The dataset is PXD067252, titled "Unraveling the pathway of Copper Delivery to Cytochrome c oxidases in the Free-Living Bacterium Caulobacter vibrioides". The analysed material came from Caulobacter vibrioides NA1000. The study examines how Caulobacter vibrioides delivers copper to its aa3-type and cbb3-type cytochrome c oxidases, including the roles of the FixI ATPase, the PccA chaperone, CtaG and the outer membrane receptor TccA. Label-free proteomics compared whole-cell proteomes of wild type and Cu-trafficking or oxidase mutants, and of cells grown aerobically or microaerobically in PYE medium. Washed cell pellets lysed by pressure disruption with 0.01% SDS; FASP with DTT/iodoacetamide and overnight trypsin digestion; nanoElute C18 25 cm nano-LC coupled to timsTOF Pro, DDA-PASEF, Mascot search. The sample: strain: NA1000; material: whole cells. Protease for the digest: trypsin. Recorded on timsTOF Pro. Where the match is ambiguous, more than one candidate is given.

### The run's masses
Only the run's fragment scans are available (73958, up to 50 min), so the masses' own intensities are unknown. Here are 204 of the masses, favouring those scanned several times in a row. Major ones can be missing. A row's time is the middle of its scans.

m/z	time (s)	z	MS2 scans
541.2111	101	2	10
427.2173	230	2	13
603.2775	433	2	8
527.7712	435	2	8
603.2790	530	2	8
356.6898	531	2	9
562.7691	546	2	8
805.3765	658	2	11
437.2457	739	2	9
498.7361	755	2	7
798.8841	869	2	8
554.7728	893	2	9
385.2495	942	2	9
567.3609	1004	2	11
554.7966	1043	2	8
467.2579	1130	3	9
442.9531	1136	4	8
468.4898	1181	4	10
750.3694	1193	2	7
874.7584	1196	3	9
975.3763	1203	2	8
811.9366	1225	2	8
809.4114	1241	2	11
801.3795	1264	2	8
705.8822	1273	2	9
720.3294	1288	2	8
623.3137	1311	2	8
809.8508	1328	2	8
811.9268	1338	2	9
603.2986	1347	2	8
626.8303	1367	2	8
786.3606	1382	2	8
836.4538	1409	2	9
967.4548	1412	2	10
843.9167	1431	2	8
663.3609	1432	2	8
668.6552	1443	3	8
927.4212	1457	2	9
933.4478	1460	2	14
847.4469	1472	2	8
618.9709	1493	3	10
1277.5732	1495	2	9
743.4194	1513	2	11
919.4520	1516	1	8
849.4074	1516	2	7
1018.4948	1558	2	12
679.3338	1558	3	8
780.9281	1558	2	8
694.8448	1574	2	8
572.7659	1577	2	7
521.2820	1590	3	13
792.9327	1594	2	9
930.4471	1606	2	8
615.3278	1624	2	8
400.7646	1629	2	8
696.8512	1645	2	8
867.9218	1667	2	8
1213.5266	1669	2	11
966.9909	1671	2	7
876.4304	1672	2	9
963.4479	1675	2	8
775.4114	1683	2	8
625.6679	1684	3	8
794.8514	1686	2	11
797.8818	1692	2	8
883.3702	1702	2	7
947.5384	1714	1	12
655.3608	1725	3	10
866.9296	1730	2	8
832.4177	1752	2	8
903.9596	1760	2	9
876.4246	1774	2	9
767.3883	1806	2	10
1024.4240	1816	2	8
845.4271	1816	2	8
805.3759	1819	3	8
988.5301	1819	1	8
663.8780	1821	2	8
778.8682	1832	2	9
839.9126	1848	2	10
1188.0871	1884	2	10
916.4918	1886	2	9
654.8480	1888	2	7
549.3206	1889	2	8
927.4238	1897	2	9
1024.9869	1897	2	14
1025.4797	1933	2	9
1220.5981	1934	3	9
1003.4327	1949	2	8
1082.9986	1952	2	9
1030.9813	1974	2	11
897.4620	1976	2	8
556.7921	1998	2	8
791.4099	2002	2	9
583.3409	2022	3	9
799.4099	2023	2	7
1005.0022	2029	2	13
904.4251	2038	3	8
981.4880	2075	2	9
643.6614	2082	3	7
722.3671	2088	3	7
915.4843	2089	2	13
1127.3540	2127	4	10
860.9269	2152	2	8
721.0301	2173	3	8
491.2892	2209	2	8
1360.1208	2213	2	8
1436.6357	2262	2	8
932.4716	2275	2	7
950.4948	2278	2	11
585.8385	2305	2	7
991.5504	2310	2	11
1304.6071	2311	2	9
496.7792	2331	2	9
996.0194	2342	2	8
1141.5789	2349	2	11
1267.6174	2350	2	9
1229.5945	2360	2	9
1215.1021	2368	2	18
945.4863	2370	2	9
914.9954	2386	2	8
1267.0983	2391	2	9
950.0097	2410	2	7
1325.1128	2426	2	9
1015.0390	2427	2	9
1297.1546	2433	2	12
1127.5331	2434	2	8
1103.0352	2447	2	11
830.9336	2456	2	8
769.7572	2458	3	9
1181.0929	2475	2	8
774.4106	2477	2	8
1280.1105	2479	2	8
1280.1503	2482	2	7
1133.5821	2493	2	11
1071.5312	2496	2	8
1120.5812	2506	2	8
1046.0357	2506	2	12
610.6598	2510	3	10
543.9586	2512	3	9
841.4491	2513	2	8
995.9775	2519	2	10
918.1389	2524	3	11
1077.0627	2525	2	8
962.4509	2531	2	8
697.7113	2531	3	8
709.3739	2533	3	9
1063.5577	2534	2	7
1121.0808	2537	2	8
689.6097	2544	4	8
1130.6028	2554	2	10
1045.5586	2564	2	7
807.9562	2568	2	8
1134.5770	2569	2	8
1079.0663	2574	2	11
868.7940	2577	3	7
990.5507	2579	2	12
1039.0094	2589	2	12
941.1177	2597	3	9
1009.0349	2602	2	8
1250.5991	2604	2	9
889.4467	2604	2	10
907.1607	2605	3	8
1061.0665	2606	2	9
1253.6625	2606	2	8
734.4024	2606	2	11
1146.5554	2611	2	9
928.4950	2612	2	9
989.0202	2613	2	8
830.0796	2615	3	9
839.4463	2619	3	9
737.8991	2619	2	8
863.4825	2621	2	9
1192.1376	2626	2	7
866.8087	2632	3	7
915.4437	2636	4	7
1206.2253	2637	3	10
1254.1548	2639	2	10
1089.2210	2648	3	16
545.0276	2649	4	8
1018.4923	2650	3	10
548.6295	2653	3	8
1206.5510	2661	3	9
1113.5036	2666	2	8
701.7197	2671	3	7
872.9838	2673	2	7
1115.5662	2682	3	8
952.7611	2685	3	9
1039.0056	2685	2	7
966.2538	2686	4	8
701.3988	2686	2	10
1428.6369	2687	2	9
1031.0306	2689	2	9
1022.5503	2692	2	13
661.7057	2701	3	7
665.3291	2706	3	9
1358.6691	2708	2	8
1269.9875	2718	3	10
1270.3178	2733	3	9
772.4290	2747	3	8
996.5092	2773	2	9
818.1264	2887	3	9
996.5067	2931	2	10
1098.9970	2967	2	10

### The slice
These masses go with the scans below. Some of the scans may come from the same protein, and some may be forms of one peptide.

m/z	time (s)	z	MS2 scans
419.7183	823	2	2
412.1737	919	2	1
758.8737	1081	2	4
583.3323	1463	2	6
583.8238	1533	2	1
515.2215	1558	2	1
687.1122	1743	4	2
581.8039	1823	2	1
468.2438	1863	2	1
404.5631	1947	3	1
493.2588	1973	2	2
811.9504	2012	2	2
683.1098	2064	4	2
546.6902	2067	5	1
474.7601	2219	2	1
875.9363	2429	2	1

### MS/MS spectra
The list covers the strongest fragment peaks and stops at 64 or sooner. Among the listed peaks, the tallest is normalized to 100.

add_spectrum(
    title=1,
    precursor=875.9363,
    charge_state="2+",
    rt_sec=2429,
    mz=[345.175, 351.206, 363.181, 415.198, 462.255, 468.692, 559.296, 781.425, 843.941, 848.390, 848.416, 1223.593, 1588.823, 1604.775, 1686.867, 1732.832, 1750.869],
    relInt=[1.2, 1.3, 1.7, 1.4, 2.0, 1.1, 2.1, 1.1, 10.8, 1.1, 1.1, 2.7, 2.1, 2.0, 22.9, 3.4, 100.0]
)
Assignments: y3 (363.181) | y4 (462.255) | y7 (848.416) | y10 (1223.593) | b4 (415.198) | b14 (1604.775) | y3-H2O (345.175) | b4-CH4SO (351.206) | precursor-CH4SO++ (843.941) | precursor (1750.869)
Assignment: PM[+15.9949]AVIEFVDRDVSEK - 0.90
From: Large ribosomal subunit protein bL17 (rplQ, B8H4G0)

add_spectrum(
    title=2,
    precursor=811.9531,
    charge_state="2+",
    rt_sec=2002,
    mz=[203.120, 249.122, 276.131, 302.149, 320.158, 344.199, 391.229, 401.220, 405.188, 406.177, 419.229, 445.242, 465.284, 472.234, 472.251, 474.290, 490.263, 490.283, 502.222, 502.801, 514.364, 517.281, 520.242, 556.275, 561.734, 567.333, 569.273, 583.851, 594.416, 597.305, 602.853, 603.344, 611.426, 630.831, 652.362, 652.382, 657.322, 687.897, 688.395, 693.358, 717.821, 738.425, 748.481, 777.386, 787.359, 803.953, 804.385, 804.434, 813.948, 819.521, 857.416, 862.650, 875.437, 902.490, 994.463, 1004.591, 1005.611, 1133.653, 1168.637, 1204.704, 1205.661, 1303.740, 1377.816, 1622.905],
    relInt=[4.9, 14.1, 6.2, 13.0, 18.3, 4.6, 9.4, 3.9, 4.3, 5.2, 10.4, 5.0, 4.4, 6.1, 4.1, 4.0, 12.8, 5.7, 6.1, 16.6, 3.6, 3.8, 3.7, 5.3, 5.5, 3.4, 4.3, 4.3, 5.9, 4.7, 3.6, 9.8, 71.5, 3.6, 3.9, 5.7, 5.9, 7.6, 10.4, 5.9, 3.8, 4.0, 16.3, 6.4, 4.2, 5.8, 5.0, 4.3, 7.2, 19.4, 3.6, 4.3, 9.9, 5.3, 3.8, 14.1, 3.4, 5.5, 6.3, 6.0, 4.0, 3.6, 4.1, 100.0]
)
Assignments: y4 (514.364) | y5 (611.426) | y6 (748.481) | y7 (819.521) | y8++ (474.290) | y9 (1004.591) | y9++ (502.801) | y10 (1133.653) | y10++ (567.333) | y11++ (602.853) | y12 (1303.740) | y12++ (652.382) | y13++ (687.897) | y14++ (738.425) | b2 (249.122) | b3 (320.158) | b4 (419.229) | b5 (490.263) | b8 (804.385) | b9 (875.437) | b3-H2O (302.149) | b4-H2O (401.220) | b5-H2O (472.251) | b8-NH3 (787.359) | b9-H2O (857.416) | b10-H2O (994.463) | precursor (1622.905) | y13++ M+1 (688.395)
Assignment: FTAVAEGQAHPLILR - 0.99
From: Phosphotransferase family protein (CCNA_01291, A0A0H3C923)

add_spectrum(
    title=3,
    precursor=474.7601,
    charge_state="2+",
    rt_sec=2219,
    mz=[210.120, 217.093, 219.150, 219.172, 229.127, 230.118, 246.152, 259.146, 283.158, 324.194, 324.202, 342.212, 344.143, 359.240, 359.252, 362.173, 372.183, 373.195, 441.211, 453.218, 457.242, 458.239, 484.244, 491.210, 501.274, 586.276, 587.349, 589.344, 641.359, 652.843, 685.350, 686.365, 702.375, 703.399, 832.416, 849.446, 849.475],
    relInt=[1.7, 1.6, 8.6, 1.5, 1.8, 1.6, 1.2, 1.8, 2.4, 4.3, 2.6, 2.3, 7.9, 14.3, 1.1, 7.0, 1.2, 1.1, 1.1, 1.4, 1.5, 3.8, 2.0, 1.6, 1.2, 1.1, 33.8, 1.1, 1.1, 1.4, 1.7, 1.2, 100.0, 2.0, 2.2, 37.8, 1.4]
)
Assignments: y2 (246.152) | y3 (359.240) | y5 (587.349) | y6 (702.375) | y7 (849.446) | b3 (362.173) | y2-NH3 (229.127) | y3-NH3 (342.212) | y7-NH3 (832.416) | b4-H2O (457.242) | b6-H2O (685.350) | a2 (219.150) | int. DID (344.143) | int. FDID (491.210)
Assignment: VFDIDLAR - 0.99
From: MviM-like NAD-dependent oxidoreductase (CCNA_02094, A0A0H3CB32)

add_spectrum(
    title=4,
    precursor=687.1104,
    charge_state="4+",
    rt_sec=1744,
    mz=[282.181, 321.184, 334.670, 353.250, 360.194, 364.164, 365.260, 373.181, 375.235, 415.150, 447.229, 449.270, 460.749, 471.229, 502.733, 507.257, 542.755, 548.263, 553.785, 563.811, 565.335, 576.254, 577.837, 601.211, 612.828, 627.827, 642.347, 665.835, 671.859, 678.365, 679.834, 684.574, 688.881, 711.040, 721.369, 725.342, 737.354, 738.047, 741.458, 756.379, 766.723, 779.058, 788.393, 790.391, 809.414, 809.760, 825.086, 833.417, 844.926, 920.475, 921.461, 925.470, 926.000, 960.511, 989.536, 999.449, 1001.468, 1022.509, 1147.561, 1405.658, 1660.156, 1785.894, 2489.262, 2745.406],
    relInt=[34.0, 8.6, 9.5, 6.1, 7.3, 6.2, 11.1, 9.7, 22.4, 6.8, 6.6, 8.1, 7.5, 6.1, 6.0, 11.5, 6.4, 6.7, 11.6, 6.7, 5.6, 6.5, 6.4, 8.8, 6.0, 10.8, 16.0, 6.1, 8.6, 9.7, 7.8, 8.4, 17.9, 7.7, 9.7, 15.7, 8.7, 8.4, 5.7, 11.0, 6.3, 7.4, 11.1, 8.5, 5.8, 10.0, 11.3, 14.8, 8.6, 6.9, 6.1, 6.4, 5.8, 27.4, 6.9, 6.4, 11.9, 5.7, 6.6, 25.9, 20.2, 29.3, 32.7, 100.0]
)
Assignments: y9 (920.475) | y9++ (460.749) | y11++ (553.785) | y14 (1405.658) | y16++ (788.393) | y17++ (844.926) | y18 (1785.894) | y24 (2489.262) | b9 (960.511) | y8-CH4SO (741.458) | b12-NH3++ (612.828) | precursor (2745.406) | int. PLA (282.181) | int. PLAVSP (565.335)
Assignment: AGKPVYSEKPLAVSPDDADKM[+15.9949]VAAAAK - 0.90
From: MviM-like NAD-dependent oxidoreductase (CCNA_02094, A0A0H3CB32)

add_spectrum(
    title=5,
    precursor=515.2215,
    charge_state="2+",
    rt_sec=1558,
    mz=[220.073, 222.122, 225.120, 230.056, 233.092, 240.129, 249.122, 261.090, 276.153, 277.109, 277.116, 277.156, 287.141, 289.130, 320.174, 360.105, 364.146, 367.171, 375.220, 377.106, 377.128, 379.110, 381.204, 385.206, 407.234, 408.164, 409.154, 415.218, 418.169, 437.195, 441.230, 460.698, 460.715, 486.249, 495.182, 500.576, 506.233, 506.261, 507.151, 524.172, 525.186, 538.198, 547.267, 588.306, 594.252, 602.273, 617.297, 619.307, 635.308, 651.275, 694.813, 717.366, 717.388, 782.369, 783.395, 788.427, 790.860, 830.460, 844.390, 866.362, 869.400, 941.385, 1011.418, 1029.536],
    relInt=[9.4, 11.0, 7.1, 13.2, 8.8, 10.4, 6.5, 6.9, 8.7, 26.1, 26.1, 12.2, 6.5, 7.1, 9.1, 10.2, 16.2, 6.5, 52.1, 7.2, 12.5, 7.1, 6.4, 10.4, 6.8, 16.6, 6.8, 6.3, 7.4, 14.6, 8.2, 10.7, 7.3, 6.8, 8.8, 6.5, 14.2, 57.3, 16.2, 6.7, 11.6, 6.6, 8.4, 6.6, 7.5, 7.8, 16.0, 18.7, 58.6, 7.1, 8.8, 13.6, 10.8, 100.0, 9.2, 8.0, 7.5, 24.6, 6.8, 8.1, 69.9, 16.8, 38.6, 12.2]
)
Assignments: y2 (276.153) | y3 (375.220) | y4 (506.261) | y5 (635.308) | y6 (782.369) | y7 (869.400) | b4 (524.172) | y5-H2O (617.297) | b2-H2O (230.056) | b3-H2O (377.128) | a2 (220.073) | int. EM-CO (233.092) | int. FE-CO (249.122) | int. EM (261.090) | int. FE (277.116) | int. SFE (364.146)
Assignment: C[+57.0215]SFEMVEK - 0.99
From: Sulfur carrier protein FdhD (fdhD, A0A0H3C7T3)

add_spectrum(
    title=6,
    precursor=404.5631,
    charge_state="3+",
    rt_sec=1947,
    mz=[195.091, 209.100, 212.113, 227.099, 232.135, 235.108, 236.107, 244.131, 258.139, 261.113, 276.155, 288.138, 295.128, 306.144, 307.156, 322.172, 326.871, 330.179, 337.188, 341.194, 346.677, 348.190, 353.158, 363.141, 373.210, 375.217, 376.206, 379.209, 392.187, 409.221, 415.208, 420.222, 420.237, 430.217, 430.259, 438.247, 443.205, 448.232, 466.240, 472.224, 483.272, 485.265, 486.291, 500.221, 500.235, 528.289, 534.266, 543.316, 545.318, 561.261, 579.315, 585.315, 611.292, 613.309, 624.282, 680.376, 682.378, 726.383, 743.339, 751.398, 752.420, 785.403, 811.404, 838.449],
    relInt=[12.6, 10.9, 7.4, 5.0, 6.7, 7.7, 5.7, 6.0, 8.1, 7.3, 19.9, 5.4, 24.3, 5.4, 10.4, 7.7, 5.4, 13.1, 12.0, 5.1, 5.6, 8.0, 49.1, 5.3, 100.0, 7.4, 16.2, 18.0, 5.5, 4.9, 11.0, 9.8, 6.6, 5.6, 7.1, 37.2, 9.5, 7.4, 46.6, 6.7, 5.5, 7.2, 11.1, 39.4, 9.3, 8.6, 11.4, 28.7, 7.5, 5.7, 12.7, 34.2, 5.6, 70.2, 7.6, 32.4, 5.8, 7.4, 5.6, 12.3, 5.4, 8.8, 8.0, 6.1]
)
Assignments: y2 (276.155) | y3 (373.210) | y4 (486.291) | y5 (543.316) | y6 (680.376) | y7 (751.398) | y7++ (376.206) | y8 (838.449) | b7 (726.383) | b8++ (420.237) | int. FSA (306.144) | int. LFS-H2O (330.179) | int. LFS (348.190) | int. SAHG (353.158) | int. AHGL (379.209) | int. FSAH (443.205)
Assignment: LLFSAHGLPEK - 0.99
From: Ferrochelatase (hemH, B8GW40)

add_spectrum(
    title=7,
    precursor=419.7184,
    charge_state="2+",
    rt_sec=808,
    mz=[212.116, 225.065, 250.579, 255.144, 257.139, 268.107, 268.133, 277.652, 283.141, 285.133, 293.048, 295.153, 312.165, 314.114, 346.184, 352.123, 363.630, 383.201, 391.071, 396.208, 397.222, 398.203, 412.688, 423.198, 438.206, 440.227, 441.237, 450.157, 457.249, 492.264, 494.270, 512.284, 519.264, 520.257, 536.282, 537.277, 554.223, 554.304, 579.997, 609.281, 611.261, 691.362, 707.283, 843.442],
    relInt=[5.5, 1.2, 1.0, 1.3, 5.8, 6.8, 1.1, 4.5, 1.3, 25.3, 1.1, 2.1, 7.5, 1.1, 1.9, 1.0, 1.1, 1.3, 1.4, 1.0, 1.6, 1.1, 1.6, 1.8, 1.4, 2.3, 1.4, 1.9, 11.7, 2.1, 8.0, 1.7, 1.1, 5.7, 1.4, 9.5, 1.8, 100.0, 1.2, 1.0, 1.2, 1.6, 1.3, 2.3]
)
Assignments: y5 (457.249) | y6 (554.304) | y6++ (277.652) | y7 (691.362) | y7++ (346.184) | b2 (285.133) | y2-NH3 (255.144) | y3-NH3 (312.165) | y4-NH3 (383.201) | y5-NH3 (440.227) | y6-NH3 (537.277) | a2 (257.139) | int. PGAG (283.141)
Assignment: FHPGAGPR - 0.90
From: Sulfur carrier protein FdhD (fdhD, A0A0H3C7T3)

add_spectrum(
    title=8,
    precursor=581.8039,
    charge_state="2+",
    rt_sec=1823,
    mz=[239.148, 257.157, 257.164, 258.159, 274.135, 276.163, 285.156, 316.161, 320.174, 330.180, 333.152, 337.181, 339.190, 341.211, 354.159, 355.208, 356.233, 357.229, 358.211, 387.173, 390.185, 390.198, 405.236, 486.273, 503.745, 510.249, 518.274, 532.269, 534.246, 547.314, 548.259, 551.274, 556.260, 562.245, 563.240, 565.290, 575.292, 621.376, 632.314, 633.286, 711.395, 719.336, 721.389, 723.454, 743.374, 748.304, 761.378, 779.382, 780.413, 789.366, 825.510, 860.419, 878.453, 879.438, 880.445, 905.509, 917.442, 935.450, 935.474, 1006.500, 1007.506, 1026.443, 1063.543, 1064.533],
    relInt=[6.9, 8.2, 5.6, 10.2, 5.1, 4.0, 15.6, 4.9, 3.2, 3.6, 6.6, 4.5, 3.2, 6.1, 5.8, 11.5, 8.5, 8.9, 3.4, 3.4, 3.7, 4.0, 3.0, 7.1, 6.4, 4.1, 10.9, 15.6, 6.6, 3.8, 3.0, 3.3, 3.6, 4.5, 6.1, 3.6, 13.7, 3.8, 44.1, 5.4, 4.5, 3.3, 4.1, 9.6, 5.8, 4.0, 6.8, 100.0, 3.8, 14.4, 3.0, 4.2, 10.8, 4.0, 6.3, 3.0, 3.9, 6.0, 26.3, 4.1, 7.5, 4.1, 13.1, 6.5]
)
Assignments: y3 (355.208) | y4 (518.274) | y5 (575.292) | y6 (632.314) | y7 (779.382) | y7++ (390.198) | y8 (878.453) | y9 (935.474) | y10 (1006.500) | y11 (1063.543) | y11++ (532.269) | b4 (285.156)
Assignment: VGAGVFGGYHAK - 0.99
From: MviM-like NAD-dependent oxidoreductase (CCNA_02094, A0A0H3CB32)

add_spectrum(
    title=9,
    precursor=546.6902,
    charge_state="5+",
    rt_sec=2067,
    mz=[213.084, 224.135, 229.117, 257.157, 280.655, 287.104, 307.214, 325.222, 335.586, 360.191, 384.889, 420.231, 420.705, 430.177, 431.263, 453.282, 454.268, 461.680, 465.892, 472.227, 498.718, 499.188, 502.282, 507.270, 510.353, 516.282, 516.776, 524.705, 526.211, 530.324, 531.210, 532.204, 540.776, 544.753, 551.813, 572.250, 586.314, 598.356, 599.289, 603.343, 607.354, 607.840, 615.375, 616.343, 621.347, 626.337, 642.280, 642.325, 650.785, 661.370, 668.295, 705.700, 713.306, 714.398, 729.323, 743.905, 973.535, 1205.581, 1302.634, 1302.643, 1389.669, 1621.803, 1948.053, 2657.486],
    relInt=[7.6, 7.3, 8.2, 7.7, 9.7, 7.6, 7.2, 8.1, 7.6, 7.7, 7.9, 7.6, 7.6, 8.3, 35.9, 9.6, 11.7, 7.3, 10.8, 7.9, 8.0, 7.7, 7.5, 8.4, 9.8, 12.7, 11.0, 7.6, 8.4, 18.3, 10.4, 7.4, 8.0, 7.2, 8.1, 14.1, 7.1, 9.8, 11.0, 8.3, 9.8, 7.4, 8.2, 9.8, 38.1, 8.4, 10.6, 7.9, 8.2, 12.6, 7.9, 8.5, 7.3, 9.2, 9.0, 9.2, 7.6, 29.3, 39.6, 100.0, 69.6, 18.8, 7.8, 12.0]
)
Assignments: y5 (431.263) | y6 (530.324) | y7 (661.370) | y12 (1205.581) | y13 (1302.634) | y14 (1389.669) | b5 (453.282) | b6 (616.343) | b12++ (621.347) | b14++ (714.398) | int. KPV (325.222) | int. PVY (360.191)
Assignment: AGKPVYSEKPLAVSPDDADKMVAAAAK - 0.90
From: MviM-like NAD-dependent oxidoreductase (CCNA_02094, A0A0H3CB32)

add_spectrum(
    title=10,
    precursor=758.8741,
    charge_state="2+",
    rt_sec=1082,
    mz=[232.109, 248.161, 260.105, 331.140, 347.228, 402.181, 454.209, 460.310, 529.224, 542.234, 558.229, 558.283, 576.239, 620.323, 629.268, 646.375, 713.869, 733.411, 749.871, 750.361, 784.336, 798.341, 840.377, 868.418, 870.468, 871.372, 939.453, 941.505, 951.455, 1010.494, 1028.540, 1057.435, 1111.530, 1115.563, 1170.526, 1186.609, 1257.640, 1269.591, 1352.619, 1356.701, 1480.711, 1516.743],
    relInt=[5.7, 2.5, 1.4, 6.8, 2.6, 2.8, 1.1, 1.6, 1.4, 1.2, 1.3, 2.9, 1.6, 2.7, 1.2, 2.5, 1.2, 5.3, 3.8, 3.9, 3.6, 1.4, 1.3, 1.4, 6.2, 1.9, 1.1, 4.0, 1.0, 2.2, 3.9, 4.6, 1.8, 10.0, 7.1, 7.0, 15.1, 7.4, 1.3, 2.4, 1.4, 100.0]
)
Assignments: y2 (248.161) | y3 (347.228) | y4 (460.310) | y6 (646.375) | y7 (733.411) | y8 (870.468) | y9 (941.505) | y10 (1028.540) | y11 (1115.563) | y11++ (558.283) | y12 (1186.609) | y13 (1257.640) | y14 (1356.701) | b2 (260.105) | b3 (331.140) | b4 (402.181) | b6 (576.239) | b8 (784.336) | b9 (871.372) | b11 (1057.435) | b11++ (529.224) | b12 (1170.526) | b13 (1269.591) | y13-H2O++ (620.323) | b6-H2O (558.229) | b7-H2O (629.268) | b14-H2O (1352.619) | a2 (232.109) | precursor-H2O++ (749.871) | precursor-NH3++ (750.361) | precursor (1516.743)
Assignment: C[+57.0215]VAASSAHSGELVTK - 0.99
From: Stalk cross-band protein StpD (stpD, A0A0H3C9Z9)

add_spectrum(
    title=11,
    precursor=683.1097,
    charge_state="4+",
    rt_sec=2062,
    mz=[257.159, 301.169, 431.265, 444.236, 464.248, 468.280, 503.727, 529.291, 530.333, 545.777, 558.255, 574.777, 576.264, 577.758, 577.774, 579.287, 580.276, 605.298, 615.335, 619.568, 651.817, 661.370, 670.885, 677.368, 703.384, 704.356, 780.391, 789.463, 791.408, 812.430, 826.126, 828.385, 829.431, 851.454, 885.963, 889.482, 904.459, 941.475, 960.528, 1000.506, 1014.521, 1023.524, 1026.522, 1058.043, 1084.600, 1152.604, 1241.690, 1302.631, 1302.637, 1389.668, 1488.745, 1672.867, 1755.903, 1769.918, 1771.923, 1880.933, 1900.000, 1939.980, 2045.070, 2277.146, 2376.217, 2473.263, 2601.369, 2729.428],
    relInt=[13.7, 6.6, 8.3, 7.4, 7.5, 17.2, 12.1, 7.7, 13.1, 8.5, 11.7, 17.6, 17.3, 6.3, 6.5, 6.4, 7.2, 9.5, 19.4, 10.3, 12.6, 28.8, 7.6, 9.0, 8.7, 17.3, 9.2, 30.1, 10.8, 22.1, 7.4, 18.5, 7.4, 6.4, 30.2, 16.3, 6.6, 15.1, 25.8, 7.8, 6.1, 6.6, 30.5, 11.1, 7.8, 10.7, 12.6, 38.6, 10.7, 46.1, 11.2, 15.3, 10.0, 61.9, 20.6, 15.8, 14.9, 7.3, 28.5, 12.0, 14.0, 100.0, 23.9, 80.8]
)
The same neutral mass as scan 9, in a different charge state and at about the same time. Shared peaks include that scan's y5, y6, y7, y13 and y14.
Assignments: y5 (431.265) | y6 (530.333) | y7 (661.370) | y8 (789.463) | y11++ (545.777) | y13 (1302.637) | y13++ (651.817) | y14 (1389.668) | y15 (1488.745) | y16++ (780.391) | y17 (1672.867) | y18 (1769.918) | y22 (2277.146) | y23 (2376.217) | y24 (2473.263) | y25 (2601.369) | b3 (257.159) | b7 (703.384) | b9 (960.528) | b10++ (529.291) | b12 (1241.690) | b13++ (670.885) | y9-NH3++ (444.236) | b18-H2O++ (904.459) | b20-NH3++ (1026.522) | precursor (2729.428) | int. EKPL (468.280) | int. PVYSE (576.264)
Assignment: AGKPVYSEKPLAVSPDDADKMVAAAAK - 0.99
From: MviM-like NAD-dependent oxidoreductase (CCNA_02094, A0A0H3CB32)

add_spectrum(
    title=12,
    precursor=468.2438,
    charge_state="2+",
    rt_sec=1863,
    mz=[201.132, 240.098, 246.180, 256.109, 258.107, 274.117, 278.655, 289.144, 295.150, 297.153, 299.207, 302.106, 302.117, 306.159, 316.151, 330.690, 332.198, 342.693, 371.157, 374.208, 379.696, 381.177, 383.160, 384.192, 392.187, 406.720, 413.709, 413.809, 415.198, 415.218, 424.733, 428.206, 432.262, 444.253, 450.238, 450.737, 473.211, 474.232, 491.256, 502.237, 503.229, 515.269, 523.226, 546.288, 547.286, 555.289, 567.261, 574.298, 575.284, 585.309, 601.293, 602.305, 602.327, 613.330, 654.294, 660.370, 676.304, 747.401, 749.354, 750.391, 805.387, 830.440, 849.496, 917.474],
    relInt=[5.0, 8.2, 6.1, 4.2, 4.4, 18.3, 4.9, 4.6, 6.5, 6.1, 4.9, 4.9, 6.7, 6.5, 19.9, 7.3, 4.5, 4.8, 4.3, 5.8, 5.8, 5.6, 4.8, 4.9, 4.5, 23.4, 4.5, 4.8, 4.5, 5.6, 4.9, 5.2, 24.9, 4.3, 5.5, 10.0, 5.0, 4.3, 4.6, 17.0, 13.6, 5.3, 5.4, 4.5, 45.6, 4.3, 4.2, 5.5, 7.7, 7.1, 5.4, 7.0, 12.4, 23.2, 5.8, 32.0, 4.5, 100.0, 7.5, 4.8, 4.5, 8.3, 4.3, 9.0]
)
Assignments: y2 (246.180) | y3 (432.262) | y4 (547.286) | y5 (660.370) | y5++ (330.690) | y6 (747.401) | y6++ (374.208) | y7++ (424.733) | y7-H2O (830.440) | b3-H2O (258.107) | int. SLD (316.151) | int. LDW (415.198)
Assignment: STSLDWVK - 0.99
From: MviM-like NAD-dependent oxidoreductase (CCNA_02094, A0A0H3CB32)

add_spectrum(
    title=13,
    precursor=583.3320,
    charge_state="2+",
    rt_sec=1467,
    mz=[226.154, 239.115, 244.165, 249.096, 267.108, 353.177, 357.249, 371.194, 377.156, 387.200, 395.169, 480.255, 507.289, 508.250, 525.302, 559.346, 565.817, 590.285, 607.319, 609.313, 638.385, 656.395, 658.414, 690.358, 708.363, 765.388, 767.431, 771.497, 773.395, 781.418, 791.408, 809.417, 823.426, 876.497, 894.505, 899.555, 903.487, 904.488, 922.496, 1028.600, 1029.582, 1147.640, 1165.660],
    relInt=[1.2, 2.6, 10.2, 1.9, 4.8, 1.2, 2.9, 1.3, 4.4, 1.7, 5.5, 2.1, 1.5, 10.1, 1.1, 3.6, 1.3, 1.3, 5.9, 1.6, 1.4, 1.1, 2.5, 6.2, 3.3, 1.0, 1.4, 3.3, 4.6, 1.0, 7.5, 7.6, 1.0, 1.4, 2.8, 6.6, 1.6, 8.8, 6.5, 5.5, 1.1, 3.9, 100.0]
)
Assignments: y2 (244.165) | y3 (357.249) | y5 (559.346) | y6 (658.414) | y7 (771.497) | y8 (899.555) | y9 (1028.600) | b2 (267.108) | b3 (395.169) | b4 (508.250) | b5 (607.319) | b6 (708.363) | b7 (809.417) | b8 (922.496) | y2-H2O (226.154) | b2-H2O (249.096) | b3-H2O (377.156) | b5-NH3 (590.285) | b6-H2O (690.358) | b7-H2O (791.408) | b8-H2O (904.488) | a2 (239.115) | a4 (480.255) | a7 (781.418) | a8 (894.505) | precursor (1165.660) | int. EQI (371.194)
Assignment: HEQIVTTLPK - 0.99
From: Large ribosomal subunit protein bL17 (rplQ, B8H4G0)

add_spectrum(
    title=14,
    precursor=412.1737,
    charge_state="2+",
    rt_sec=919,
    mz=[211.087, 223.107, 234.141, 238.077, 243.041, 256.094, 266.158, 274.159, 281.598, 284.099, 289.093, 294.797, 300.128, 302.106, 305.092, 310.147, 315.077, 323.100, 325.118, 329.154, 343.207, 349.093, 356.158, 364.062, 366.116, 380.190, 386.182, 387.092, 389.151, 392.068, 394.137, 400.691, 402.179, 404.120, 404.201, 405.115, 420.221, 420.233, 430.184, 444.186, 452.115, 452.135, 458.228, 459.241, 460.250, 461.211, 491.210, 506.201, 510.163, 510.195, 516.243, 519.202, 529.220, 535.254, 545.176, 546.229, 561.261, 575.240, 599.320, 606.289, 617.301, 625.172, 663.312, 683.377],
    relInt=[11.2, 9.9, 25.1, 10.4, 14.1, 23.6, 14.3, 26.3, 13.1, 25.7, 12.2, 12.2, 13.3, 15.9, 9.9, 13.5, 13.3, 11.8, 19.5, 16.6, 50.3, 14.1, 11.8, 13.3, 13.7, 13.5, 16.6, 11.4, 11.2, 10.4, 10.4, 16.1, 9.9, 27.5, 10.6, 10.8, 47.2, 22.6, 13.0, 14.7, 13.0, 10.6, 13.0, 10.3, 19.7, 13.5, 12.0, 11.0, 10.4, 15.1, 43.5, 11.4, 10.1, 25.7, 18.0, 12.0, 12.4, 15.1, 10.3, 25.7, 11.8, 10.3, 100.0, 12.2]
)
Assignments: y2 (234.141) | y3 (420.221) | y4 (535.254) | y5 (606.289) | y6 (663.312) | b3 (289.093) | b4 (404.120)
Assignment: C[+57.0215]GADWSK - 0.99
From: Ferrochelatase (hemH, B8GW40)

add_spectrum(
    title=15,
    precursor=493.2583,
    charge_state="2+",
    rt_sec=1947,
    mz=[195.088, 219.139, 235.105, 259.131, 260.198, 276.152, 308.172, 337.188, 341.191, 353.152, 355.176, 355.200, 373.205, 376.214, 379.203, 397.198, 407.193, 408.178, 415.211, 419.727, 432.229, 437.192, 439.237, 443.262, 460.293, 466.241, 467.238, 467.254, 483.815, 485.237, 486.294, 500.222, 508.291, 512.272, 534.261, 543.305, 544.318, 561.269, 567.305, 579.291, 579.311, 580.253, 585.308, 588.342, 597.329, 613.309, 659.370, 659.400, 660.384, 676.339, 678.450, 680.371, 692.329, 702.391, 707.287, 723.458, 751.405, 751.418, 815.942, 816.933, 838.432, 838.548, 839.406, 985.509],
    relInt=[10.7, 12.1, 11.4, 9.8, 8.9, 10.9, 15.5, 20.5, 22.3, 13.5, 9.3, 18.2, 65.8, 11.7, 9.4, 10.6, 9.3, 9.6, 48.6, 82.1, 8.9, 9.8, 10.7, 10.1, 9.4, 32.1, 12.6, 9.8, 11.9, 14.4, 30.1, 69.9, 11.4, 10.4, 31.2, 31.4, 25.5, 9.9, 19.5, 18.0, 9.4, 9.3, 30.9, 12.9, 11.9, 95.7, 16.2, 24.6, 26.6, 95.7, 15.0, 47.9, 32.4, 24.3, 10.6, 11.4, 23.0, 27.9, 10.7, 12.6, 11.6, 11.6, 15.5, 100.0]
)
Compared with scan 6, this peptide measures about 226.17 Da lighter. Shared peaks include scan 6's y2, y3, y4, y5, y6, y7, y7++ and y8. Moved by the same mass: scan 6's b7 to 500.222 (b5 here).
Assignments: y2 (276.152) | y3 (373.205) | y4 (486.294) | y5 (543.305) | y6 (680.371) | y7 (751.405) | y7++ (376.214) | y8 (838.432) | y8++ (419.727) | b2 (235.105) | b5 (500.222) | b6 (613.309) | b8 (839.406) | y2-NH3 (259.131) | y3-H2O (355.200) | a6 (585.308) | precursor (985.509) | int. HGL (308.172) | int. SAHG (353.152)
Assignment: FSAHGLPEK - 0.99
From: Ferrochelatase (hemH, B8GW40)

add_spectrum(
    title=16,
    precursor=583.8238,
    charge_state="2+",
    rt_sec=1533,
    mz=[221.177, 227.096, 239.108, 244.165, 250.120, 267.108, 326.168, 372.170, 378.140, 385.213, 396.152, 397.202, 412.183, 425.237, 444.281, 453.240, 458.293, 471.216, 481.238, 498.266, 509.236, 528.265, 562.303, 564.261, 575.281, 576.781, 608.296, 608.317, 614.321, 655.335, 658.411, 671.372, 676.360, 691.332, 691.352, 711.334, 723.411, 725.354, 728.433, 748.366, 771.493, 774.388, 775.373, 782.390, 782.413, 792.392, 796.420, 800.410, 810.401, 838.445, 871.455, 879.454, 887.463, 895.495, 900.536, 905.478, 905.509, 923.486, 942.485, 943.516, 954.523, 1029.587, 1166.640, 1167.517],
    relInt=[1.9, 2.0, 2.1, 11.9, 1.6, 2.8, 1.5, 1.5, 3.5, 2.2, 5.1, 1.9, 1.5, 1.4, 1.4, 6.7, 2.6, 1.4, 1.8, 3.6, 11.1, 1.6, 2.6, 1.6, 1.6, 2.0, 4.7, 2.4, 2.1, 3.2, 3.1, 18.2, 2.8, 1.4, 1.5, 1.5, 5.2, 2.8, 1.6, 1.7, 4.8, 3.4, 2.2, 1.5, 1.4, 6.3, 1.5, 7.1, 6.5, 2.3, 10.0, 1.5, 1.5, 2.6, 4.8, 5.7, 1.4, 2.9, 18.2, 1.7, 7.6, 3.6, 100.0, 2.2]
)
Relative to scan 13, this peptide measures about 0.98 Da heavier. The peaks in common include that scan's b2, y2, y6 and y7. Moved by the same mass: that scan's b3 to 396.152, b4 to 509.236, b5 to 608.296, b7 to 810.401, b8 to 923.486.
Assignments: y2 (244.165) | y4 (458.293) | y6 (658.411) | y7 (771.493) | y8 (900.536) | y9 (1029.587) | b2 (267.108) | b3 (396.152) | b4 (509.236) | b5 (608.296) | b7 (810.401) | b8 (923.486) | b3-H2O (378.140) | b6-H2O (691.332) | b7-H2O (792.392) | b8-H2O (905.478) | b8-H2O++ (453.240) | a4 (481.238) | precursor (1166.640)
Assignment: HEQ[+0.9840]IVTTLPK - 0.99
From: Large ribosomal subunit protein bL17 (rplQ, B8H4G0)

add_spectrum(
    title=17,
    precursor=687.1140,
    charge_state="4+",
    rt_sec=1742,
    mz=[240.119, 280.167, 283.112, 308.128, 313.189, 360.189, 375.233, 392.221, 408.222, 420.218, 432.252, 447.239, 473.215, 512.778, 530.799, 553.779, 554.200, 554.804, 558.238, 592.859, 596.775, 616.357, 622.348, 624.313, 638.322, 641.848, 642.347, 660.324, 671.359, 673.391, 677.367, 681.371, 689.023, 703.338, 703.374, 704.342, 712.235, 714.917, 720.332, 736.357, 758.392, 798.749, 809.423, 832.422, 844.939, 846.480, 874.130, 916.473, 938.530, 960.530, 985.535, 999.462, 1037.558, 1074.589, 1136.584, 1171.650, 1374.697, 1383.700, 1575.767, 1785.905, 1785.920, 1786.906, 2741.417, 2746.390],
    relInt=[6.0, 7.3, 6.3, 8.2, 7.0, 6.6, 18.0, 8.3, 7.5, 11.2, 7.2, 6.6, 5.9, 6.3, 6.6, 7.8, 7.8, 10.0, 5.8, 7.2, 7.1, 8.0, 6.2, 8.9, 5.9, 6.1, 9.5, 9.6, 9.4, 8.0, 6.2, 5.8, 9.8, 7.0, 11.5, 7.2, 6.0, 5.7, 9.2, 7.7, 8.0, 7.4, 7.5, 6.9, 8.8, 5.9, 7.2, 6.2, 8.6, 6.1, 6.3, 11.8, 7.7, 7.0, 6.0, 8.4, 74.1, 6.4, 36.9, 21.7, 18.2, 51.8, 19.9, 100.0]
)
Same precursor as scan 4 and at about the same time. Shared peaks include that scan's b9, y11++, y17++ and y18.
Assignments: y7 (677.367) | y11++ (553.779) | y14++ (703.338) | y16 (1575.767) | y17++ (844.939) | y18 (1785.905) | b6 (616.357) | b7 (703.374) | b8 (832.422) | b9 (960.530)
Assignment: AGKPVYSEKPLAVSPDDADKM[+15.9949]VAAAAK - 0.90
From: MviM-like NAD-dependent oxidoreductase (CCNA_02094, A0A0H3CB32)

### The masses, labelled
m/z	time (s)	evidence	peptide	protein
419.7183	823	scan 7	FHPGAGPR	fdhD
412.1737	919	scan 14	C[+57.0215]GADWSK	hemH
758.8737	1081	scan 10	C[+57.0215]VAASSAHSGELVTK	stpD
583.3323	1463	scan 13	HEQIVTTLPK	rplQ
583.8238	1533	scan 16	HEQ[+0.9840]IVTTLPK	rplQ
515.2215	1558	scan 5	C[+57.0215]SFEMVEK	fdhD
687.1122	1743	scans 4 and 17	AGKPVYSEKPLAVSPDDADKM[+15.9949]VAAAAK	MviM-like NAD-dependent oxidoreductase (A0A0H3CB32)
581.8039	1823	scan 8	VGAGVFGGYHAK	MviM-like NAD-dependent oxidoreductase (A0A0H3CB32)
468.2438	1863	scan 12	STSLDWVK	MviM-like NAD-dependent oxidoreductase (A0A0H3CB32)
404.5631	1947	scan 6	LLFSAHGLPEK	hemH
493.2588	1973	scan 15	FSAHGLPEK	hemH
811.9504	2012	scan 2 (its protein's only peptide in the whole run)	FTAVAEGQAHPLILR	Phosphotransferase family protein (A0A0H3C923) (rests on one peptide)
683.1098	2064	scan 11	AGKPVYSEKPLAVSPDDADKMVAAAAK	MviM-like NAD-dependent oxidoreductase (A0A0H3CB32)
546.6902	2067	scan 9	AGKPVYSEKPLAVSPDDADKMVAAAAK	MviM-like NAD-dependent oxidoreductase (A0A0H3CB32)
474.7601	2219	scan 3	VFDIDLAR	MviM-like NAD-dependent oxidoreductase (A0A0H3CB32)
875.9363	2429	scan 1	PM[+15.9949]AVIEFVDRDVSEK	rplQ

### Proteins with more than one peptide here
- Scans 1, 13 and 16: 2 peptides of Large ribosomal subunit protein bL17 (rplQ, B8H4G0). These scans cover residues 31-40 and 109-123 of its 137 residues.
- Scans 3, 4, 8, 9, 11, 12 and 17: 4 peptides of MviM-like NAD-dependent oxidoreductase (CCNA_02094, A0A0H3CB32). These scans cover residues 10-21, 34-41, 86-112 and 191-198 of its 305 residues.
- Scans 5 and 7: 2 peptides of Sulfur carrier protein FdhD (fdhD, A0A0H3C7T3). These scans cover residues 89-96 and 209-216 of its 272 residues.
- Scans 6, 14 and 15: 3 peptides of Ferrochelatase (hemH, B8GW40). These scans cover residues 188-198 and 332-338 of its 347 residues.